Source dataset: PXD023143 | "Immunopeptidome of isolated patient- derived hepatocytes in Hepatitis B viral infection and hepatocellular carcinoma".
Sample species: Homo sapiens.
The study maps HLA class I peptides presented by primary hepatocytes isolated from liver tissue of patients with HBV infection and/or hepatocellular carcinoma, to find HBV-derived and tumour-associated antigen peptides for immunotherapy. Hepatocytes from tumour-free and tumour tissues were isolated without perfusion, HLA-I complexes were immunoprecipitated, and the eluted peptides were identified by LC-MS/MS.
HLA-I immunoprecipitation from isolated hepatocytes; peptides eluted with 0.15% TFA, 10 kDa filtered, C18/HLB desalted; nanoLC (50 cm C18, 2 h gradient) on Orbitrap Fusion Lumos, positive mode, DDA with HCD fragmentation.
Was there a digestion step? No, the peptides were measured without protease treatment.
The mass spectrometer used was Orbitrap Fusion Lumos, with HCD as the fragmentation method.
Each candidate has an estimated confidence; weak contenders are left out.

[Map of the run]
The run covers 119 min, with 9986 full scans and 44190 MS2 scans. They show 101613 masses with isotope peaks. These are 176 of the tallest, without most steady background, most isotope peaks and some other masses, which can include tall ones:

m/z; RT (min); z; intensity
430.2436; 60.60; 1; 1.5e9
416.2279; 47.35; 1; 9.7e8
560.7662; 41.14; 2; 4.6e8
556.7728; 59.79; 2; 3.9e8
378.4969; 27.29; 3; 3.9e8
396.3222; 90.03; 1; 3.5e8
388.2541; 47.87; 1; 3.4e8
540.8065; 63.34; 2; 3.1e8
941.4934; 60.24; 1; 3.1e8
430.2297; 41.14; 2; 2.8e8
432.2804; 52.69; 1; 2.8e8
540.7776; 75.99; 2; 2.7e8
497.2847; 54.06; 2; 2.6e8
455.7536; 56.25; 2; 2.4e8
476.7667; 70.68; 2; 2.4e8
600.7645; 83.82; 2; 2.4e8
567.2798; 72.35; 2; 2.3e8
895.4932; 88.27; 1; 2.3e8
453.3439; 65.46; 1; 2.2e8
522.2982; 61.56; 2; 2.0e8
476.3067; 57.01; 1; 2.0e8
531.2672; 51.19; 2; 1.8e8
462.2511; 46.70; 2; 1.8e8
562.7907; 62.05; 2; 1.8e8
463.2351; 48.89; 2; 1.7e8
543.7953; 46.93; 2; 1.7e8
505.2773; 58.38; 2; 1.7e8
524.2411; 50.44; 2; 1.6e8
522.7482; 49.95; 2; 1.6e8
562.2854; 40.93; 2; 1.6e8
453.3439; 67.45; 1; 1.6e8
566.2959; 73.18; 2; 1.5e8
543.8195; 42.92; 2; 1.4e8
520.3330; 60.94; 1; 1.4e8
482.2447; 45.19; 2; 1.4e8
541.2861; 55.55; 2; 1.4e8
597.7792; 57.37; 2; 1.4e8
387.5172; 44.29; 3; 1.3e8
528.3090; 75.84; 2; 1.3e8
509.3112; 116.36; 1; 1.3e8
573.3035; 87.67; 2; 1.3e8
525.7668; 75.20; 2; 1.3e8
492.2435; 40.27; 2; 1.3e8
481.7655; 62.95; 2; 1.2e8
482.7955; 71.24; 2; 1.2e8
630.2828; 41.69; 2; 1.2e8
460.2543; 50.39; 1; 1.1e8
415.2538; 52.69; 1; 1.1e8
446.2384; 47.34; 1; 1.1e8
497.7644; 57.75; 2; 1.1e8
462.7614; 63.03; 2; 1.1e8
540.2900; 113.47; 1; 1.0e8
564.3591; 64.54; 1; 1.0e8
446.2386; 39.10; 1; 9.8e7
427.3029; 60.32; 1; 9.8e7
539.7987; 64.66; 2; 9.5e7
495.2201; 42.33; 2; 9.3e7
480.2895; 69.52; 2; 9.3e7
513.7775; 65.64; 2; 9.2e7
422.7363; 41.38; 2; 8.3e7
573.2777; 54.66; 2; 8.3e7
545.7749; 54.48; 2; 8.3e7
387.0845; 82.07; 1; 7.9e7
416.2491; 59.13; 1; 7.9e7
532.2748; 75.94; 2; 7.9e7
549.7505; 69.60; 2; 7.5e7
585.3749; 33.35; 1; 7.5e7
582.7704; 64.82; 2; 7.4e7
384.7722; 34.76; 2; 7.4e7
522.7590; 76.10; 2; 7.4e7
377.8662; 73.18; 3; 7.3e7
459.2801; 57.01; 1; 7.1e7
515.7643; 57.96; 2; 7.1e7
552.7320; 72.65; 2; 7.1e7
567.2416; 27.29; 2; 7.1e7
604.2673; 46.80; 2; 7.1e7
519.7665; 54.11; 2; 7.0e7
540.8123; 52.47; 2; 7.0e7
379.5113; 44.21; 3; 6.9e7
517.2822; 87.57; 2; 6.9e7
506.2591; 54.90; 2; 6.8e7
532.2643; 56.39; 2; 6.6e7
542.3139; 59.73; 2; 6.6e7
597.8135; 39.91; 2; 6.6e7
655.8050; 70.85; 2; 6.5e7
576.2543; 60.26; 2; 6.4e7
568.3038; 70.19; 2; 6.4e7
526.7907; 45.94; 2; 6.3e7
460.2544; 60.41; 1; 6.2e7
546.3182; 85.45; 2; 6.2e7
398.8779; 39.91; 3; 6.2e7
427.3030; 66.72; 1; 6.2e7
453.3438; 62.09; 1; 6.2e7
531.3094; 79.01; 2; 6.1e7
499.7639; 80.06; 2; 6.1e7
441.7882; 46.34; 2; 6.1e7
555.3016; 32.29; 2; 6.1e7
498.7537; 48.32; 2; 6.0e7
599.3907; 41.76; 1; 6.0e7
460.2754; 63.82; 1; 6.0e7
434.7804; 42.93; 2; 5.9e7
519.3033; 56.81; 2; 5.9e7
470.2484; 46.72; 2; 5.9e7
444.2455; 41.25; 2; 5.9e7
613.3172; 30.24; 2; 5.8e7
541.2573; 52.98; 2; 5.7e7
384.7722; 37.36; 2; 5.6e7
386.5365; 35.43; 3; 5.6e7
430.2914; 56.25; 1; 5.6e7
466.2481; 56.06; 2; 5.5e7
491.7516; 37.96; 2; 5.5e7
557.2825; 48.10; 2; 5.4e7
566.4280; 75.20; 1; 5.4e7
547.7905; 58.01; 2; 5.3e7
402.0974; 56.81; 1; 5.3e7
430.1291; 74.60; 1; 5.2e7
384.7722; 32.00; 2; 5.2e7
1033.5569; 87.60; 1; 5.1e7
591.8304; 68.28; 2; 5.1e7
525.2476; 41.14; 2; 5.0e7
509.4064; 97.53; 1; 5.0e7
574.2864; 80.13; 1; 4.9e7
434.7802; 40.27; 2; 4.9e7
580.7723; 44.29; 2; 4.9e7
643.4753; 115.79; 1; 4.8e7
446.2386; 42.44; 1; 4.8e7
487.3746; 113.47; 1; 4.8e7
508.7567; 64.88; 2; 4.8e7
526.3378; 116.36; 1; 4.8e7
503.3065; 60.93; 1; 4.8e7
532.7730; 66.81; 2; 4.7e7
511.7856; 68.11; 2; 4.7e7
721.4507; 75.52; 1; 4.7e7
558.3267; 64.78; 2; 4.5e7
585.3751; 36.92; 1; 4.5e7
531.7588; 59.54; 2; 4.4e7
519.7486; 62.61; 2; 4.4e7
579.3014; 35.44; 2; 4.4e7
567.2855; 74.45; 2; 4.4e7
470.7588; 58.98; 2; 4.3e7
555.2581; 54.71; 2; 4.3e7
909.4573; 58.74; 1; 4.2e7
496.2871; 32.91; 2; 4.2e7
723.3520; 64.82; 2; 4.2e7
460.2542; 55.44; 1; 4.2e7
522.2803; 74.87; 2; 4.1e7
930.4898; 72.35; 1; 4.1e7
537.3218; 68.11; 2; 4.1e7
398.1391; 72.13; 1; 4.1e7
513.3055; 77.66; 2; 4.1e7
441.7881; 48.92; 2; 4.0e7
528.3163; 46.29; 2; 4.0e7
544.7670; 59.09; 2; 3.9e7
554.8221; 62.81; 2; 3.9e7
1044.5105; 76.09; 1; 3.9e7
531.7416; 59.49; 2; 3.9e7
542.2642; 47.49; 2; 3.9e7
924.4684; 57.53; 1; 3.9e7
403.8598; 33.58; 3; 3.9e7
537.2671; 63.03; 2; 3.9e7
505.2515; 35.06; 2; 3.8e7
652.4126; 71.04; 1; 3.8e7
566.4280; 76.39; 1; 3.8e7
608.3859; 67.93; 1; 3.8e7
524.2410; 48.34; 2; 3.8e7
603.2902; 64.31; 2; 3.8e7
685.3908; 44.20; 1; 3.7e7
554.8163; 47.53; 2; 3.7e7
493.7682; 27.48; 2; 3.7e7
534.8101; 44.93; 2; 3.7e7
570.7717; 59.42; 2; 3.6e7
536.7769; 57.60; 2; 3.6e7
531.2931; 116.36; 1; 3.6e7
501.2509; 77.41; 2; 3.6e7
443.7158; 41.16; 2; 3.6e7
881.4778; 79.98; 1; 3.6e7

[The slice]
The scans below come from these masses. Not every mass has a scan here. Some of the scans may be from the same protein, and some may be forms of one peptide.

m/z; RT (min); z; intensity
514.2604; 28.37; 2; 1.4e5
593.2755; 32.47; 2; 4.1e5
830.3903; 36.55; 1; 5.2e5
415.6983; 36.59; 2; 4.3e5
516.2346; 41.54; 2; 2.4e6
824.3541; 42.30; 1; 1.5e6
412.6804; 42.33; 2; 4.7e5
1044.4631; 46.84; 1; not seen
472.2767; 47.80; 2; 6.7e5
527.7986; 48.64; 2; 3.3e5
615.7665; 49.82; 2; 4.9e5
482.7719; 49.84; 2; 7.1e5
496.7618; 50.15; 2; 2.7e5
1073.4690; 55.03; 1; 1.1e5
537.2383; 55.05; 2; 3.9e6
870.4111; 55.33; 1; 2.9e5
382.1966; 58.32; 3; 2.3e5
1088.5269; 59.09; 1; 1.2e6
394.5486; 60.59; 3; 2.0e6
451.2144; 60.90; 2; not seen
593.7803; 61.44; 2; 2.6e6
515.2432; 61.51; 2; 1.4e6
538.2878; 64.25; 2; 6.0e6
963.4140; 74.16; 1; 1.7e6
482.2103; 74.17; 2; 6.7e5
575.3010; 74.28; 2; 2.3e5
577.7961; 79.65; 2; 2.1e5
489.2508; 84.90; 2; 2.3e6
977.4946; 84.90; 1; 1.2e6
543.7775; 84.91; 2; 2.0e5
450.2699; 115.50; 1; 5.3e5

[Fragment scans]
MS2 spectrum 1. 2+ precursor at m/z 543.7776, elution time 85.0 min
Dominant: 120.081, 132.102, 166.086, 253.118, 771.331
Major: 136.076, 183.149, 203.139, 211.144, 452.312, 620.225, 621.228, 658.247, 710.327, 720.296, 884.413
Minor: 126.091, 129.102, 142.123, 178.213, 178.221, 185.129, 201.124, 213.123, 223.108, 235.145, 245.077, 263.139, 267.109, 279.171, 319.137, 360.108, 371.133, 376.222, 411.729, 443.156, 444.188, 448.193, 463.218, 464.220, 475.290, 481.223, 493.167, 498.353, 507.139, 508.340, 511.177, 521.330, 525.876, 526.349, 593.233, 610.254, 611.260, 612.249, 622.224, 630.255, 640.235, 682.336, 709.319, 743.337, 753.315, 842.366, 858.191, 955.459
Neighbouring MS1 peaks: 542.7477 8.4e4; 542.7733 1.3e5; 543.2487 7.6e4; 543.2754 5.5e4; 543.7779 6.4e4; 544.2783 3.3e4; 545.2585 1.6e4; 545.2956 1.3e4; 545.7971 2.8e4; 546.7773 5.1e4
Fragment matches: 132.102 is y1, 203.139 is y2, 267.109 is b2, 511.177 is b4, 658.247 is b5, 771.331 is b6, 884.413 is b7, 955.459 is b8, 185.129 is y2-H2O, 493.167 is b4-H2O, 640.235 is b5-H2O, 753.315 is b6-H2O, 630.255 is a5, 743.337 is a6, 120.081 is F immonium
Call: EHEDFLLAL - near certain

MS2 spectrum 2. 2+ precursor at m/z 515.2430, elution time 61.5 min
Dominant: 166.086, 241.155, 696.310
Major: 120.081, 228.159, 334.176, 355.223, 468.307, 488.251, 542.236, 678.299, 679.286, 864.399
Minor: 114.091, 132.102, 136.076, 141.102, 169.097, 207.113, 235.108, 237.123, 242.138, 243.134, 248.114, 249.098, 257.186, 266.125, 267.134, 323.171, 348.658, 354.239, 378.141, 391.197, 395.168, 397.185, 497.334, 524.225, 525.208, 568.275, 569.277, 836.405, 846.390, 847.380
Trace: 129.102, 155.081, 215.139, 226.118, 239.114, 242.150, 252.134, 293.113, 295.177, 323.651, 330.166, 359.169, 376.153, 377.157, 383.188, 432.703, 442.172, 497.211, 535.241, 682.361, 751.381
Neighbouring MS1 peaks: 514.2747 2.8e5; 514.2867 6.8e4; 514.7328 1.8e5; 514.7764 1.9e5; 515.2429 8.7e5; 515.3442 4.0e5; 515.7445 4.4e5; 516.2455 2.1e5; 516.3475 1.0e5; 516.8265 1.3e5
Fragment matches: 166.086 is y1, 237.123 is y2, 334.176 is y3, 391.197 is y4, 488.251 is y5, 266.125 is b2, 395.168 is b3, 542.236 is b4, 696.310 is b6, 348.658 is b6++, 397.185 is b7++, 864.399 is b8, 432.703 is b8++, 248.114 is b2-H2O, 249.098 is b2-NH3, 377.157 is b3-H2O, 378.141 is b3-NH3, 524.225 is b4-H2O, 525.208 is b4-NH3, 678.299 is b6-H2O, 679.286 is b6-NH3, 846.390 is b8-H2O, 847.380 is b8-NH3, 836.405 is a8, 141.102 is internal PA-CO, 155.081 is internal PG, 169.097 is internal PA, 226.118 is internal GPA, 252.134 is internal PGP, 323.171 is internal PGPA, 120.081 is F immonium
Call: QHEFPGPAF - near certain

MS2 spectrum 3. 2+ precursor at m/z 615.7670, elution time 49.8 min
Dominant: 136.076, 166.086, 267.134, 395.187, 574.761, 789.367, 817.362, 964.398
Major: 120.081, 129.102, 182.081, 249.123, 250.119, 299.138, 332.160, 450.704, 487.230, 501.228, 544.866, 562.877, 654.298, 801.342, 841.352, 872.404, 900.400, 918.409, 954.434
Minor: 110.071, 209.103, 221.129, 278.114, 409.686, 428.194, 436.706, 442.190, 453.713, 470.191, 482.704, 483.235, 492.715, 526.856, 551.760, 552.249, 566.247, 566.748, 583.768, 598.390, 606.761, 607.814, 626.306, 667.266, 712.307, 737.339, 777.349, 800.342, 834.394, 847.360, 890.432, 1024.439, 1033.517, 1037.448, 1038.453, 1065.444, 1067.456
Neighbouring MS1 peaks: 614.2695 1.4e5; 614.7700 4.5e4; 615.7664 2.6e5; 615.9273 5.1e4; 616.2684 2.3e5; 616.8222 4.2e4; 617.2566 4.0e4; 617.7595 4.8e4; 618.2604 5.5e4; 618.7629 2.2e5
Fragment matches: 166.086 is y1, 267.134 is y2, 1067.456 is y8, 483.235 is b3, 654.298 is b5, 817.362 is b6, 964.398 is b7, 482.704 is b7++, 1065.444 is b8, 249.123 is y2-H2O, 800.342 is b6-NH3, 900.400 is b7-CH4SO, 299.138 is a2, 626.306 is a5, 789.367 is a6, 1037.448 is a8, 583.768 is precursor-CH4SO++, 606.761 is precursor-H2O++, 250.119 is internal NY-CO, 278.114 is internal NY, 120.081 is F immonium, 136.076 is Y immonium, 1038.453 is a8 M+1
Call: YYRGNYM[Oxidation]TF - near certain

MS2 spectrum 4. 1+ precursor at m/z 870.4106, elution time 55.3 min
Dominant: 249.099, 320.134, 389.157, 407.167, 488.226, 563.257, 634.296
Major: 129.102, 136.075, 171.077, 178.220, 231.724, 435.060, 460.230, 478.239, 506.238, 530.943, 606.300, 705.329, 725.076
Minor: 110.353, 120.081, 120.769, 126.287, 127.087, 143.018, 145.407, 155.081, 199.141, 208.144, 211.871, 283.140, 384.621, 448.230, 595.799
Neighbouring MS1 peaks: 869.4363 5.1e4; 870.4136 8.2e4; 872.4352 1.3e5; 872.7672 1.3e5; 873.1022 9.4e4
Fragment matches: 249.099 is b2, 320.134 is b3, 407.167 is b4, 506.238 is b5, 563.257 is b6, 634.296 is b7, 705.329 is b8, 389.157 is b4-H2O, 488.226 is b5-H2O, 478.239 is a5, 606.300 is a7, 120.081 is F immonium
Call: [Gln->pyro-Glu]-QHASVGAAF - near certain

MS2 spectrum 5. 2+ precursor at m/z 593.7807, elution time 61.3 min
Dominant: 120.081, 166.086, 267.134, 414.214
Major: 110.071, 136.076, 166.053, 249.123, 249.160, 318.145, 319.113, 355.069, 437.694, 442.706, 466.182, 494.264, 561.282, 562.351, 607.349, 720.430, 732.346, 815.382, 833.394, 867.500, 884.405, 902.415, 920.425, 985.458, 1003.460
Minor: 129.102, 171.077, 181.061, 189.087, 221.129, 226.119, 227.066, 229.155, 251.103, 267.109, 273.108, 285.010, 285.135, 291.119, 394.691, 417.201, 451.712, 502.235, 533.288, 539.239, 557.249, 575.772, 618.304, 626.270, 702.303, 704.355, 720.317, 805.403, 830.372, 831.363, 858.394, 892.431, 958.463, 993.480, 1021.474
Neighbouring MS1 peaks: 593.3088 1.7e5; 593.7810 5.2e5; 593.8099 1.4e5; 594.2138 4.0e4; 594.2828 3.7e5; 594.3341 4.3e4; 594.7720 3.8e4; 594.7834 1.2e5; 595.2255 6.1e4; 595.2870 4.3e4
Fragment matches: 166.086 is y1, 267.134 is y2, 414.214 is b3, 561.282 is b4, 618.304 is b5, 732.346 is b6, 833.394 is b7, 417.201 is b7++, 920.425 is b8, 1021.474 is b9, 249.123 is y2-H2O, 815.382 is b7-H2O, 902.415 is b8-H2O, 451.712 is b8-H2O++, 1003.460 is b9-H2O, 502.235 is b9-H2O++, 249.160 is a2, 533.288 is a4, 704.355 is a6, 805.403 is a7, 892.431 is a8, 993.480 is a9, 171.077 is internal TS-H2O, 189.087 is internal TS, 285.135 is internal HF, 110.071 is H immonium, 120.081 is F immonium, 136.076 is Y immonium
Call: IYHFGNTSTF - near certain

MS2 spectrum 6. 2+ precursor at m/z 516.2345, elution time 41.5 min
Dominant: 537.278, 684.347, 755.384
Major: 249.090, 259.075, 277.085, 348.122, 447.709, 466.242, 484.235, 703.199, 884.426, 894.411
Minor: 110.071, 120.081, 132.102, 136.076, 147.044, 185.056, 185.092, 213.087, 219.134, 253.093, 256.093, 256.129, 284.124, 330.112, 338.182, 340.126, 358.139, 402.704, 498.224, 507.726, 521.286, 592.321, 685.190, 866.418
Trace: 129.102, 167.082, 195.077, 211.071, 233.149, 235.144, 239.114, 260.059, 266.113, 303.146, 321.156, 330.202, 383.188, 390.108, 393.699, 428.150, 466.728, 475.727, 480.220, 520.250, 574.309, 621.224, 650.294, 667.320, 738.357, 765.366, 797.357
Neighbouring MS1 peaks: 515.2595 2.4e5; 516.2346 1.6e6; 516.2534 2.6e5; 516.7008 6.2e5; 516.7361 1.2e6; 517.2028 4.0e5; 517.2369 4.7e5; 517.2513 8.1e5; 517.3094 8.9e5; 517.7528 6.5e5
Fragment matches: 338.182 is y2, 466.242 is y3, 537.278 is y4, 684.347 is y5, 755.384 is y6, 884.426 is y7, 277.085 is b2, 348.122 is b3, 321.156 is y2-NH3, 520.250 is y4-NH3, 667.320 is y5-NH3, 738.357 is y6-NH3, 866.418 is y7-H2O, 213.087 is b2-CH4SO, 259.075 is b2-H2O, 284.124 is b3-CH4SO, 330.112 is b3-H2O, 249.090 is a2, 484.235 is precursor-CH4SO++, 507.726 is precursor-NH3++, 120.081 is F immonium, 136.076 is Y immonium
Call: M[Oxidation]EAFAQRY - near certain

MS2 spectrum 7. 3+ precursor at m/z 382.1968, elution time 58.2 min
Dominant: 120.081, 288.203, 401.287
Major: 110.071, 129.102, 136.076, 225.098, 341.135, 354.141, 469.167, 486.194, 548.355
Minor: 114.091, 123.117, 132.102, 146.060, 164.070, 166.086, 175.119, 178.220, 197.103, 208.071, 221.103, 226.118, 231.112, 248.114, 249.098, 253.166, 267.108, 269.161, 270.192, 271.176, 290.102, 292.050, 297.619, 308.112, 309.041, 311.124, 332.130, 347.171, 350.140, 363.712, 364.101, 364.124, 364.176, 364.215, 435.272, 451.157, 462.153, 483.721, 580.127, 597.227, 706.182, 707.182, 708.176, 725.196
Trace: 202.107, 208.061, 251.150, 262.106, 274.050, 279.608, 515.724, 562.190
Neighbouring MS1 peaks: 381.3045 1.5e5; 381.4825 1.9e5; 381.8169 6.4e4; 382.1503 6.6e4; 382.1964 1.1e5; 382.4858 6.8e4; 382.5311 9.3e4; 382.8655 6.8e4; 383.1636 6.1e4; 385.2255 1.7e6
Fragment matches: 132.102 is y1, 288.203 is y2, 401.287 is y3, 548.355 is y4, 225.098 is b2, 354.141 is b3, 469.167 is b4, 597.227 is b5, 114.091 is y1-H2O, 270.192 is y2-H2O, 271.176 is y2-NH3, 451.157 is b4-H2O, 197.103 is a2, 249.098 is internal HE-H2O, 267.108 is internal HE, 110.071 is H immonium, 120.081 is F immonium
Call: SHEDQFLRL - near certain

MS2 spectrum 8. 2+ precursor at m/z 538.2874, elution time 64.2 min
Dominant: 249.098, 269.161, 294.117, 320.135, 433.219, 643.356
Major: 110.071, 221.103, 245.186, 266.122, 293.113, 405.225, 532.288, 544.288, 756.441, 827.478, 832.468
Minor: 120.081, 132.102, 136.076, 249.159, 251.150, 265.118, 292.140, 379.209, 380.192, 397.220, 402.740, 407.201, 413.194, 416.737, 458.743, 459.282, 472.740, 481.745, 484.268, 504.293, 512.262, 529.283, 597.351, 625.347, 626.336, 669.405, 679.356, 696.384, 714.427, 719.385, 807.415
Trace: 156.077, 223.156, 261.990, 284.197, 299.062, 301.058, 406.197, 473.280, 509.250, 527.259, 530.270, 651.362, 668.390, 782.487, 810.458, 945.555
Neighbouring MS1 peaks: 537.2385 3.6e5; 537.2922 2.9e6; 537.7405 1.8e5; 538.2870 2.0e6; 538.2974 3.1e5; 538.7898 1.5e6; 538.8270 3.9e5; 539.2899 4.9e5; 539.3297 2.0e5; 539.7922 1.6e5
Fragment matches: 132.102 is y1, 269.161 is y2, 397.220 is y3, 544.288 is y4, 643.356 is y5, 756.441 is y6, 827.478 is y7, 249.098 is b2, 320.135 is b3, 433.219 is b4, 532.288 is b5, 679.356 is b6, 807.415 is b7, 472.740 is b8++, 251.150 is y2-H2O, 379.209 is y3-H2O, 380.192 is y3-NH3, 527.259 is y4-NH3, 626.336 is y5-NH3, 810.458 is y7-NH3, 221.103 is a2, 292.140 is a3, 405.225 is a4, 504.293 is a5, 651.362 is a6, 529.283 is precursor-H2O++, 284.197 is internal AIV, 413.194 is internal FQH, 512.262 is internal VFQH, 110.071 is H immonium, 120.081 is F immonium
Call: [Gln->pyro-Glu]-QHAIVFQHI - near certain

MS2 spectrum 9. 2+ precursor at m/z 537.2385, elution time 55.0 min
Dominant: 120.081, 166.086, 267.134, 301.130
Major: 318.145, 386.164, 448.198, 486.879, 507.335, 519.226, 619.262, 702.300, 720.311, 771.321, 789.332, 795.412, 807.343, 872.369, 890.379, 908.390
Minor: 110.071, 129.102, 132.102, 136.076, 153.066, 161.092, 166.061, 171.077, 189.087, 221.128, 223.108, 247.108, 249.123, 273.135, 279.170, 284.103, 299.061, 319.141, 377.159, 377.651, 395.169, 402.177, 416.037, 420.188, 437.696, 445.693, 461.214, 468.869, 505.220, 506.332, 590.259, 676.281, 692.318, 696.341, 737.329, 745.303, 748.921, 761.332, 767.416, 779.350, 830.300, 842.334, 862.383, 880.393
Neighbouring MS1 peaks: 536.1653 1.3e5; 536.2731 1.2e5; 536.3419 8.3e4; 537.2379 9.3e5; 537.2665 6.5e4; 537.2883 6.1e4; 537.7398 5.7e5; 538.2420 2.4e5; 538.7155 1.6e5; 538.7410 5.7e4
Against scan 5, this peptide measures about 113.08 Da lighter. Shared peaks include that scan's y1 and y2. Shifted by that mass: scan 5's b3 to 301.130 (b2 here), b4 to 448.198 (b3 here), b5 to 505.220 (b4 here), b6 to 619.262 (b5 here), b7 to 720.311 (b6 here).
Fragment matches: 166.086 is y1, 267.134 is y2, 301.130 is b2, 448.198 is b3, 505.220 is b4, 619.262 is b5, 720.311 is b6, 807.343 is b7, 908.390 is b8, 249.123 is y2-H2O, 702.300 is b6-H2O, 789.332 is b7-H2O, 395.169 is b7-H2O++, 890.379 is b8-H2O, 445.693 is b8-H2O++, 273.135 is a2, 692.318 is a6, 779.350 is a7, 880.393 is a8, 161.092 is internal TS-CO, 171.077 is internal TS-H2O, 189.087 is internal TS, 319.141 is internal FGN, 420.188 is internal FGNT, 110.071 is H immonium, 120.081 is F immonium, 136.076 is Y immonium
Call: YHFGNTSTF - near certain

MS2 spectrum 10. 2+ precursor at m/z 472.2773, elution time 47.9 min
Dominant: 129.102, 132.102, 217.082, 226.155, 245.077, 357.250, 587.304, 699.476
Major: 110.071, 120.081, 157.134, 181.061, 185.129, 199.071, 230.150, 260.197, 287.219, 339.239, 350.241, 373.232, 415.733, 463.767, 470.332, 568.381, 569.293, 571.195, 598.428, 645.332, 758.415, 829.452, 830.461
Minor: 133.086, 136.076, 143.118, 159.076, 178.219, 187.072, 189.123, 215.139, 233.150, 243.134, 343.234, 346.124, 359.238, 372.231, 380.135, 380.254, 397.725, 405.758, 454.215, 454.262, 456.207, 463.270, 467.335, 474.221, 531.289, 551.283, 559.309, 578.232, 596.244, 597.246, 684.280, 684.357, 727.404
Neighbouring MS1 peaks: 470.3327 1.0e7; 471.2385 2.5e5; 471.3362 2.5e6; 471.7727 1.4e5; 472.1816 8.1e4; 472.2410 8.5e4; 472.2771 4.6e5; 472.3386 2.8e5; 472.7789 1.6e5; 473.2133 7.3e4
Fragment matches: 132.102 is y1, 260.197 is y2, 357.250 is y3, 470.332 is y4, 598.428 is y5, 699.476 is y6, 350.241 is y6++, 245.077 is b2, 346.124 is b3, 474.221 is b4, 587.304 is b5, 684.357 is b6, 339.239 is y3-H2O, 405.758 is y7-H2O++, 456.207 is b4-H2O, 569.293 is b5-H2O, 397.725 is b7-H2O++, 217.082 is a2, 559.309 is a5, 463.270 is precursor-H2O++, 463.767 is precursor-NH3++, 226.155 is internal PK, 230.150 is internal TK, 343.234 is internal TKL, 467.335 is internal KLPK
Call: DETKLPKI - near certain

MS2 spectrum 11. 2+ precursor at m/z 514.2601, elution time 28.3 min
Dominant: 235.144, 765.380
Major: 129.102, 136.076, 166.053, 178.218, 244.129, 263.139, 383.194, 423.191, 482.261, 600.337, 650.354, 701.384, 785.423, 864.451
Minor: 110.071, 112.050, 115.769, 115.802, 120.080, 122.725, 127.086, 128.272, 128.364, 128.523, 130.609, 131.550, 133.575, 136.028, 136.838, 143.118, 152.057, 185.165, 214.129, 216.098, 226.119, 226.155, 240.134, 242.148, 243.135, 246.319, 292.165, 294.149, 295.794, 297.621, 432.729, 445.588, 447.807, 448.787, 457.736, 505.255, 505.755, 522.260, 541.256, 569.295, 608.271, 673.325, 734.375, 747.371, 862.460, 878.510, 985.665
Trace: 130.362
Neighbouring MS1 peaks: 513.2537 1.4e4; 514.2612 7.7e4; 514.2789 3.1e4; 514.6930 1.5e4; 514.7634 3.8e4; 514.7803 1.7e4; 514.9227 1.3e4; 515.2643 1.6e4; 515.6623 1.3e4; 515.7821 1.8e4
Fragment matches: 166.053 is y1, 294.149 is y2, 423.191 is y3, 522.260 is y4, 650.354 is y5, 765.380 is y6, 383.194 is y6++, 864.451 is y7, 432.729 is y7++, 263.139 is b2, 734.375 is b6, 862.460 is b7, 701.384 is y6-CH4SO, 747.371 is y6-H2O, 235.144 is a2, 482.261 is precursor-CH4SO++, 505.255 is precursor-H2O++, 244.129 is internal DK, 136.076 is Y immonium
Call: YVDKVEKM[Oxidation] - near certain

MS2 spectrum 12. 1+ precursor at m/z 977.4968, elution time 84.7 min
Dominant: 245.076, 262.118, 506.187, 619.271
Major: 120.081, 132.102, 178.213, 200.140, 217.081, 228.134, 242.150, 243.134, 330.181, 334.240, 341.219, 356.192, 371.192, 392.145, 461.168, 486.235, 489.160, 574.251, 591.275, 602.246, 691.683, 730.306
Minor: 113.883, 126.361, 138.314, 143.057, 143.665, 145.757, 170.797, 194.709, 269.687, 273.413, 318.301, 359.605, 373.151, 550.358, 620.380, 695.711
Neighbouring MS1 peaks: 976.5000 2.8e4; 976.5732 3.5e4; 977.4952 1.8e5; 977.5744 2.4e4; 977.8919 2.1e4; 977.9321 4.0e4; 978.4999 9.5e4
Fragment matches: 132.102 is y1, 245.076 is b2, 392.145 is b3, 506.187 is b4, 619.271 is b5, 341.219 is y3-H2O, 489.160 is b4-NH3, 602.246 is b5-NH3, 730.306 is b6-NH3, 217.081 is a2, 591.275 is a5, 200.140 is internal NI-CO, 228.134 is internal NI, 242.150 is internal IQ, 262.118 is internal FN, 356.192 is internal NIQ, 120.081 is F immonium
Call: DEFNIQVL - very likely

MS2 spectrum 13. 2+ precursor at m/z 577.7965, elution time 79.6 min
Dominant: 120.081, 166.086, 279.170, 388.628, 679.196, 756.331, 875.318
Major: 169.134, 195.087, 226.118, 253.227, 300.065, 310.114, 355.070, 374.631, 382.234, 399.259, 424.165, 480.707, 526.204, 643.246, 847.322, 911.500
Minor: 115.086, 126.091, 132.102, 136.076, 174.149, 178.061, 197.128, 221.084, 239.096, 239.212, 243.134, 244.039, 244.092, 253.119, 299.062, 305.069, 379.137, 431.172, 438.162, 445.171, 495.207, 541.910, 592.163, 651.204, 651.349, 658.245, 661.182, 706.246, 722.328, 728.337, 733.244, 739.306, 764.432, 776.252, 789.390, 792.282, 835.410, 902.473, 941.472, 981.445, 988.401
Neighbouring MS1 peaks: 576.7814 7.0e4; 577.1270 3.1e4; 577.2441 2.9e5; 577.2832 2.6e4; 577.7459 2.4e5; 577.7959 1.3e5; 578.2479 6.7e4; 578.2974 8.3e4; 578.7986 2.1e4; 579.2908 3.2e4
Fragment matches: 166.086 is y1, 253.119 is y2, 651.349 is y5, 764.432 is y6, 911.500 is y7, 244.092 is b2, 789.390 is b6, 902.473 is b7, 120.081 is F immonium
Call: NEFLRELSF - near certain

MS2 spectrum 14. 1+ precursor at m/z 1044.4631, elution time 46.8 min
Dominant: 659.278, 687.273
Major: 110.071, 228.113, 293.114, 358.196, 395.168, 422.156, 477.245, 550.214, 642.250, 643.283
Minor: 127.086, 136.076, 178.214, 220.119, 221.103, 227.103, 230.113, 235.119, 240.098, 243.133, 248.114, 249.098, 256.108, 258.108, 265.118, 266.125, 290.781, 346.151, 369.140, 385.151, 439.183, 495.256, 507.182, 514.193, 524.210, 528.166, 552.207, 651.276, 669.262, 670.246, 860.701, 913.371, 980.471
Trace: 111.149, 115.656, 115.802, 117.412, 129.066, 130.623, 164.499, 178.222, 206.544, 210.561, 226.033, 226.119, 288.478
Fragment matches: 358.196 is y3, 495.256 is y4, 293.114 is b2, 422.156 is b3, 550.214 is b4, 687.273 is b5, 913.371 is b7, 243.133 is y2-H2O, 477.245 is y4-H2O, 669.262 is b5-H2O, 670.246 is b5-NH3, 265.118 is a2, 659.278 is a5, 227.103 is internal PE, 230.113 is internal EQ-CO, 235.119 is internal HP, 240.098 is internal EQ-H2O, 258.108 is internal EQ, 266.125 is internal QH, 395.168 is internal EQH, 524.210 is internal EEQH, 110.071 is H immonium, 136.076 is Y immonium
Call: YEEQHPEL - near certain

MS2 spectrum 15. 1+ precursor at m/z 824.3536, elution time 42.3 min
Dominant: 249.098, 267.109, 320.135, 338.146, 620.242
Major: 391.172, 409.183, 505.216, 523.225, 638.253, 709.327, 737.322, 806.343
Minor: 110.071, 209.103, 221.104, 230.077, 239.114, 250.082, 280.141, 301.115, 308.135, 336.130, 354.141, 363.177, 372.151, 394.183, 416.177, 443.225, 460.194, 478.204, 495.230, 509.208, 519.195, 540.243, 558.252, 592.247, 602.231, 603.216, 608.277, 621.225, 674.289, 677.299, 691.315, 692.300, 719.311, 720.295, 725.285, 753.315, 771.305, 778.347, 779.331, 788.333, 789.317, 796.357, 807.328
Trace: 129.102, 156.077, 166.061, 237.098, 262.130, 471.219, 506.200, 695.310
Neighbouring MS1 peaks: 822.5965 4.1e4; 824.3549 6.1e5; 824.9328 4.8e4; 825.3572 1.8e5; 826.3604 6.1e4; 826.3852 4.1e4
Fragment matches: 416.177 is y4, 558.252 is y6, 695.310 is y7, 267.109 is b2, 338.146 is b3, 409.183 is b4, 523.225 is b5, 677.299 is b7, 540.243 is y6-H2O, 391.172 is b4-H2O, 505.216 is b5-H2O, 506.200 is b5-NH3, 239.114 is a2, 495.230 is a5, 806.343 is precursor-H2O, 807.328 is precursor-NH3, 280.141 is internal HAA, 394.183 is internal HAAN, 110.071 is H immonium
Call: EHAANGPE - near certain

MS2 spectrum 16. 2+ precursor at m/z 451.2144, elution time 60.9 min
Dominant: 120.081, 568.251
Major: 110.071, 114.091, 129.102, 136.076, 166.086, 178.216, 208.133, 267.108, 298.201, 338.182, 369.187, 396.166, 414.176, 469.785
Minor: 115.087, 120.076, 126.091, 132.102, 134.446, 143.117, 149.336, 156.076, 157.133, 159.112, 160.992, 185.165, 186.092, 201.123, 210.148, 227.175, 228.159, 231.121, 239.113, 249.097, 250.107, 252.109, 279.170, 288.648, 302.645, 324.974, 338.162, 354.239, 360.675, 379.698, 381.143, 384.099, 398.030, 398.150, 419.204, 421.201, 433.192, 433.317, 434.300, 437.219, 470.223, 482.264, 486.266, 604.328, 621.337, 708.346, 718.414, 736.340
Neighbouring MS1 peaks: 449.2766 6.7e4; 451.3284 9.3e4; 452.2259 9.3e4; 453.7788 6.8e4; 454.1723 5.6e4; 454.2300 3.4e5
Compared with scan 2, this peptide measures about 128.06 Da lighter. The peaks in common include that scan's y1. Shifted by that mass: scan 2's b3 to 267.108 (b2 here), b4 to 414.176 (b3 here), b6 to 568.251 (b5 here), b8 to 736.340 (b7 here).
Fragment matches: 166.086 is y1, 267.108 is b2, 414.176 is b3, 568.251 is b5, 736.340 is b7, 249.097 is b2-H2O, 396.166 is b3-H2O, 239.113 is a2, 708.346 is a7, 110.071 is H immonium, 120.081 is F immonium
Call: HEFPGPAF - likely

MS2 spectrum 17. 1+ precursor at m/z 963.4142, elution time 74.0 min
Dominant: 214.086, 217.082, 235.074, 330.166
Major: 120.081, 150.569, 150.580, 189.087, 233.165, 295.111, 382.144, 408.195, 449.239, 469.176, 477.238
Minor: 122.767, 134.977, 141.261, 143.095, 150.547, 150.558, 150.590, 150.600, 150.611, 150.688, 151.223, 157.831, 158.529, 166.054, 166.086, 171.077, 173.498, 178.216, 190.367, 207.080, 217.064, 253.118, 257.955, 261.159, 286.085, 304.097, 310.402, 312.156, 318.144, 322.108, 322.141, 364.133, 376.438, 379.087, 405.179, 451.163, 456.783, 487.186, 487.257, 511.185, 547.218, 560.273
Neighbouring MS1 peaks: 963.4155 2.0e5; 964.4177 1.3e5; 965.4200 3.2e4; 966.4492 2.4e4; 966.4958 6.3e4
Fragment matches: 166.086 is y1, 253.118 is y2, 487.186 is y4, 217.082 is b2, 330.166 is b3, 477.238 is b4, 322.141 is y3-H2O, 469.176 is y4-H2O, 560.273 is b5-CH4SO, 189.087 is a2, 449.239 is a4, 304.097 is internal M[Oxidation]SS-H2O, 322.108 is internal M[Oxidation]SS, 364.133 is internal FM[Oxidation]S-H2O, 382.144 is internal FM[Oxidation]S, 408.195 is internal LFM[Oxidation], 120.081 is F immonium
Call: SELFM[Oxidation]SSF - near certain

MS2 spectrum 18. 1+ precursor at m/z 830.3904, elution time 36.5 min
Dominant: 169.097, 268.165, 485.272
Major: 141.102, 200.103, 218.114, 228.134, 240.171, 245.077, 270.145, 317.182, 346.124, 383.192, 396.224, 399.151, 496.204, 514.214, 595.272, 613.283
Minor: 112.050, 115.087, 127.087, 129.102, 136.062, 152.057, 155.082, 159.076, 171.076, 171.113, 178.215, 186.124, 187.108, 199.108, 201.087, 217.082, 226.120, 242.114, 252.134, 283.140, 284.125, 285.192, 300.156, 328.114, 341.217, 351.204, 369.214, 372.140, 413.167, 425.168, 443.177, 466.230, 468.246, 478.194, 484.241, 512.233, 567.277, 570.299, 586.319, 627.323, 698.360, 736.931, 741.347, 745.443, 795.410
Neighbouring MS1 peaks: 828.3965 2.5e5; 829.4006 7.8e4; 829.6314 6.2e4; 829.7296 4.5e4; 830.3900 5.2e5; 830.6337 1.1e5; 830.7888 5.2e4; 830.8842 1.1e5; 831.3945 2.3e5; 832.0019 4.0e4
Fragment matches: 218.114 is y2, 317.182 is y3, 485.272 is y5, 586.319 is y6, 245.077 is b2, 346.124 is b3, 443.177 is b4, 514.214 is b5, 613.283 is b6, 741.347 is b7, 200.103 is y2-H2O, 468.246 is y5-NH3, 425.168 is b4-H2O, 496.204 is b5-H2O, 595.272 is b6-H2O, 217.082 is a2, 252.134 is internal TPA-H2O, 268.165 is internal PAV, 270.145 is internal TPA, 369.214 is internal TPAV, 396.224 is internal PAVQ
Call: DETPAVQA - near certain

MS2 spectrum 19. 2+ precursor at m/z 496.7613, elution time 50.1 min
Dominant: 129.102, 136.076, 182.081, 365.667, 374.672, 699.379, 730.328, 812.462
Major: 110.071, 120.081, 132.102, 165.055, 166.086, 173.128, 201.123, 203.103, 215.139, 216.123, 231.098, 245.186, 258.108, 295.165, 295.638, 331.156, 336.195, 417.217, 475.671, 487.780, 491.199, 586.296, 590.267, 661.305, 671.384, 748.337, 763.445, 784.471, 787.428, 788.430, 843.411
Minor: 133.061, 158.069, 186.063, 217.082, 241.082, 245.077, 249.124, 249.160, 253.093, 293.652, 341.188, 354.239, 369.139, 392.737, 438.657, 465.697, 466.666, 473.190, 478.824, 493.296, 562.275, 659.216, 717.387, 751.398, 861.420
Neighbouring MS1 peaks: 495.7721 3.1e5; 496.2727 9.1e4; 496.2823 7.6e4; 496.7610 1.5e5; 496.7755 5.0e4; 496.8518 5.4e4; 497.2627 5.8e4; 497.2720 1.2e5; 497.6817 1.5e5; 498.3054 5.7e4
Fragment matches: 132.102 is y1, 245.186 is y2, 253.093 is b2, 491.199 is b4, 590.267 is b5, 295.638 is b5++, 661.305 is b6, 331.156 is b6++, 748.337 is b7, 374.672 is b7++, 861.420 is b8, 473.190 is b4-H2O, 730.328 is b7-H2O, 365.667 is b7-H2O++, 843.411 is b8-H2O, 562.275 is a5, 110.071 is H immonium
Call: DHTHVASLL - near certain

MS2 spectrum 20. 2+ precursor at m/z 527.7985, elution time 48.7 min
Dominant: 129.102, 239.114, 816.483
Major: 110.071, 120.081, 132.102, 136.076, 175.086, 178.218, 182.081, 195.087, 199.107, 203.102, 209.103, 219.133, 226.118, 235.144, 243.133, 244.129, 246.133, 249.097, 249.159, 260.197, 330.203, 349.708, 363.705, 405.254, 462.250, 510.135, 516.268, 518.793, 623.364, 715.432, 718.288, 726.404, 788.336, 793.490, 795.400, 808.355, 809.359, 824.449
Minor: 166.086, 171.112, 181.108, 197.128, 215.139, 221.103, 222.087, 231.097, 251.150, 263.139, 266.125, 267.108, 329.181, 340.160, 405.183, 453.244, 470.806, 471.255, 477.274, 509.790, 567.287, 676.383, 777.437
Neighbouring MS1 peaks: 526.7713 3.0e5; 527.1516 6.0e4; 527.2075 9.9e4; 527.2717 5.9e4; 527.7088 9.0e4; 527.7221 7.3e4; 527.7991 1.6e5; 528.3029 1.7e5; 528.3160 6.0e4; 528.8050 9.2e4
Fragment matches: 132.102 is y1, 260.197 is y2, 715.432 is y6, 816.483 is y7, 477.274 is y8++, 239.114 is b2, 340.160 is b3, 453.244 is b4, 567.287 is b5, 795.400 is b7, 462.250 is b8++, 349.708 is y6-NH3++, 221.103 is b2-H2O, 518.793 is precursor-H2O++, 329.181 is internal TLN, 471.255 is internal NLDK, 110.071 is H immonium
Call: THTLNLDKI - near certain

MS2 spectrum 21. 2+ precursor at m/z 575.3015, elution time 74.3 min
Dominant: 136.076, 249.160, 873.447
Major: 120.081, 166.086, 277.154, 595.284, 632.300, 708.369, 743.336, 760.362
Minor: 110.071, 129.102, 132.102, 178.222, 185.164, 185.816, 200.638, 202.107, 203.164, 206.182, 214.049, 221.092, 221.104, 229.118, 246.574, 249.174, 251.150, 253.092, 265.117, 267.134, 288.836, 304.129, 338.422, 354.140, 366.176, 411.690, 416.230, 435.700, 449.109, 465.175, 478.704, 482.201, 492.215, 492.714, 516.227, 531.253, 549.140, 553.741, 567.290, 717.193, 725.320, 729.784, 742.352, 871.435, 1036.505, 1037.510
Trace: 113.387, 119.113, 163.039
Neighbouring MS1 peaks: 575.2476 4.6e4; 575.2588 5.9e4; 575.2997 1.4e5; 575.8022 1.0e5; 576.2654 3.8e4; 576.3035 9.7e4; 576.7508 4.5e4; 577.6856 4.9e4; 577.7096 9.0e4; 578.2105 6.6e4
Fragment matches: 166.086 is y1, 416.230 is y3, 531.253 is y4, 632.300 is y5, 760.362 is y6, 873.447 is y7, 1036.505 is y8, 277.154 is b2, 871.435 is b7, 742.352 is y6-H2O, 743.336 is y6-NH3, 249.160 is a2, 251.150 is internal HL, 253.092 is internal DH, 354.140 is internal TDH, 366.176 is internal DHL, 482.201 is internal QTDH, 110.071 is H immonium, 120.081 is F immonium, 136.076 is Y immonium
Call: LYIQTDHLF - near certain

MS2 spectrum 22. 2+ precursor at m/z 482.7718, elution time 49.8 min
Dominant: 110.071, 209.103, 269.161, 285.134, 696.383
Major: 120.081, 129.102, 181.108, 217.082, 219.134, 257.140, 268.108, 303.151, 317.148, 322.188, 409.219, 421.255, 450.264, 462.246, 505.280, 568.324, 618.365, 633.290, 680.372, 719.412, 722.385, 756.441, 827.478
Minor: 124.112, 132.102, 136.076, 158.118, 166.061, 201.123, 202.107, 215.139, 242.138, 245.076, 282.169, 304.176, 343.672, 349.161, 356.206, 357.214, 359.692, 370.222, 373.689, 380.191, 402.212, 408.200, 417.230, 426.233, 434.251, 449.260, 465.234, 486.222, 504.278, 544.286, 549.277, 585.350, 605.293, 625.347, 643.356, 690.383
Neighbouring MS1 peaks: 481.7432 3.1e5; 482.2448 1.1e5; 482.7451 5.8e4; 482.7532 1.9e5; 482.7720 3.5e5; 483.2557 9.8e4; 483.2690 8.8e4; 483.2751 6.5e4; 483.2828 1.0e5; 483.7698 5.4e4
Compared with scan 8, the neutral mass is about 111.03 Da lighter. Shared peaks include scan 8's y1, y2, y4, y5, y6 and y7. Moved by the same mass: that scan's b3 to 209.103 (b2 here), b4 to 322.188 (b3 here), b5 to 421.255 (b4 here), b6 to 568.324 (b5 here), b7 to 696.383 (b6 here).
Fragment matches: 132.102 is y1, 269.161 is y2, 544.286 is y4, 643.356 is y5, 756.441 is y6, 827.478 is y7, 209.103 is b2, 322.188 is b3, 421.255 is b4, 568.324 is b5, 696.383 is b6, 380.191 is y3-NH3, 304.176 is b3-H2O, 181.108 is a2, 110.071 is H immonium, 120.081 is F immonium
Call: HAIVFQHI - near certain

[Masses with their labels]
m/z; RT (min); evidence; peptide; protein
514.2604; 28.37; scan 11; YVDKVEKM[Oxidation]; AMOT
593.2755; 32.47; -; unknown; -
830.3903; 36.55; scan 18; DETPAVQA; ABCF1
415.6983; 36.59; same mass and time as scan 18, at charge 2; DETPAVQA; ABCF1
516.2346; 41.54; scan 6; M[Oxidation]EAFAQRY; CYTH1 (or a close relative)
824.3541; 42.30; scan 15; EHAANGPE; ADAM10
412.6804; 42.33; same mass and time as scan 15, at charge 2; EHAANGPE; ADAM10
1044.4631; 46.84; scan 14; YEEQHPEL; IL32
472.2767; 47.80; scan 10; DETKLPKI; RNF216
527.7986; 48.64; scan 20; THTLNLDKI; ADH6
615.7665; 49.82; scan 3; YYRGNYM[Oxidation]TF; ABCF1
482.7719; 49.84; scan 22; HAIVFQHI; CPPED1
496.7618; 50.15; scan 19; DHTHVASLL; HERC1
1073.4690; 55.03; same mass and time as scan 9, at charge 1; YHFGNTSTF; ADH6
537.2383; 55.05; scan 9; YHFGNTSTF; ADH6
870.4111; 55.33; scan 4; [Gln->pyro-Glu]-QHASVGAAF; AMOT
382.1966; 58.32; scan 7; SHEDQFLRL; ADAM10
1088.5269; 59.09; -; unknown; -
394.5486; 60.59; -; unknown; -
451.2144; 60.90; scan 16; HEFPGPAF (uncertain); RNF216, if the peptide is right
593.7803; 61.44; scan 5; IYHFGNTSTF; ADH6
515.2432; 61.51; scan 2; QHEFPGPAF; RNF216
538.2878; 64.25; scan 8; [Gln->pyro-Glu]-QHAIVFQHI; CPPED1
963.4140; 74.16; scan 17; SELFM[Oxidation]SSF; IL32
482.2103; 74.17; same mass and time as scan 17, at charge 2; SELFM[Oxidation]SSF; IL32
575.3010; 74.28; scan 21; LYIQTDHLF; ADAM10
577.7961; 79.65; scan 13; NEFLRELSF; PDIA6
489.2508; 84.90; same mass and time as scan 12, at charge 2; DEFNIQVL; CYTH1
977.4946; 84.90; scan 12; DEFNIQVL; CYTH1
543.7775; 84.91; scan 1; EHEDFLLAL; RNF216
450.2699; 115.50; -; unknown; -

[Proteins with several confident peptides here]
- Scans 1, 2 and 10: 3 peptides of E3 ubiquitin-protein ligase RNF216 (RNF216, Q9NWF9). These scans cover residues 209-217, 348-355 and 491-499 of its 866 residues. Scan 16 may belong here too.
- Scans 3 and 18: 2 peptides of ATP-binding cassette sub-family F member 1 (ABCF1, Q8NE71). These scans cover residues 372-379 and 528-536 of its 845 residues.
- Scans 4 and 11: 2 peptides of Angiomotin (AMOT, Q4VCS5). These scans cover residues 123-131 and 599-606 of its 1084 residues.
- Scans 5, 9 and 20: 3 peptides of Alcohol dehydrogenase 6 (ADH6, P28332). These scans cover residues 138-147 and 348-356 of its 368 residues.
- Scans 6 and 12: 2 peptides of Cytohesin-1 (CYTH1, Q15438). These scans cover residues 120-127 and 165-172 of its 398 residues. 1 of the peptides could also come from a close relative.
- Scans 7, 15 and 21: 3 peptides of Disintegrin and metalloproteinase domain-containing protein 10 (ADAM10, O14672). These scans cover residues 54-62, 200-207 and 224-232 of its 748 residues.
- Scans 8 and 22: 2 peptides of Serine/threonine-protein phosphatase CPPED1 (CPPED1, Q9BRF8). These scans cover residues 198-206 of its 314 residues.
- Scans 14 and 17: 2 peptides of Interleukin-32 (IL32, P24001). These scans cover residues 108-115 and 202-209 of its 234 residues.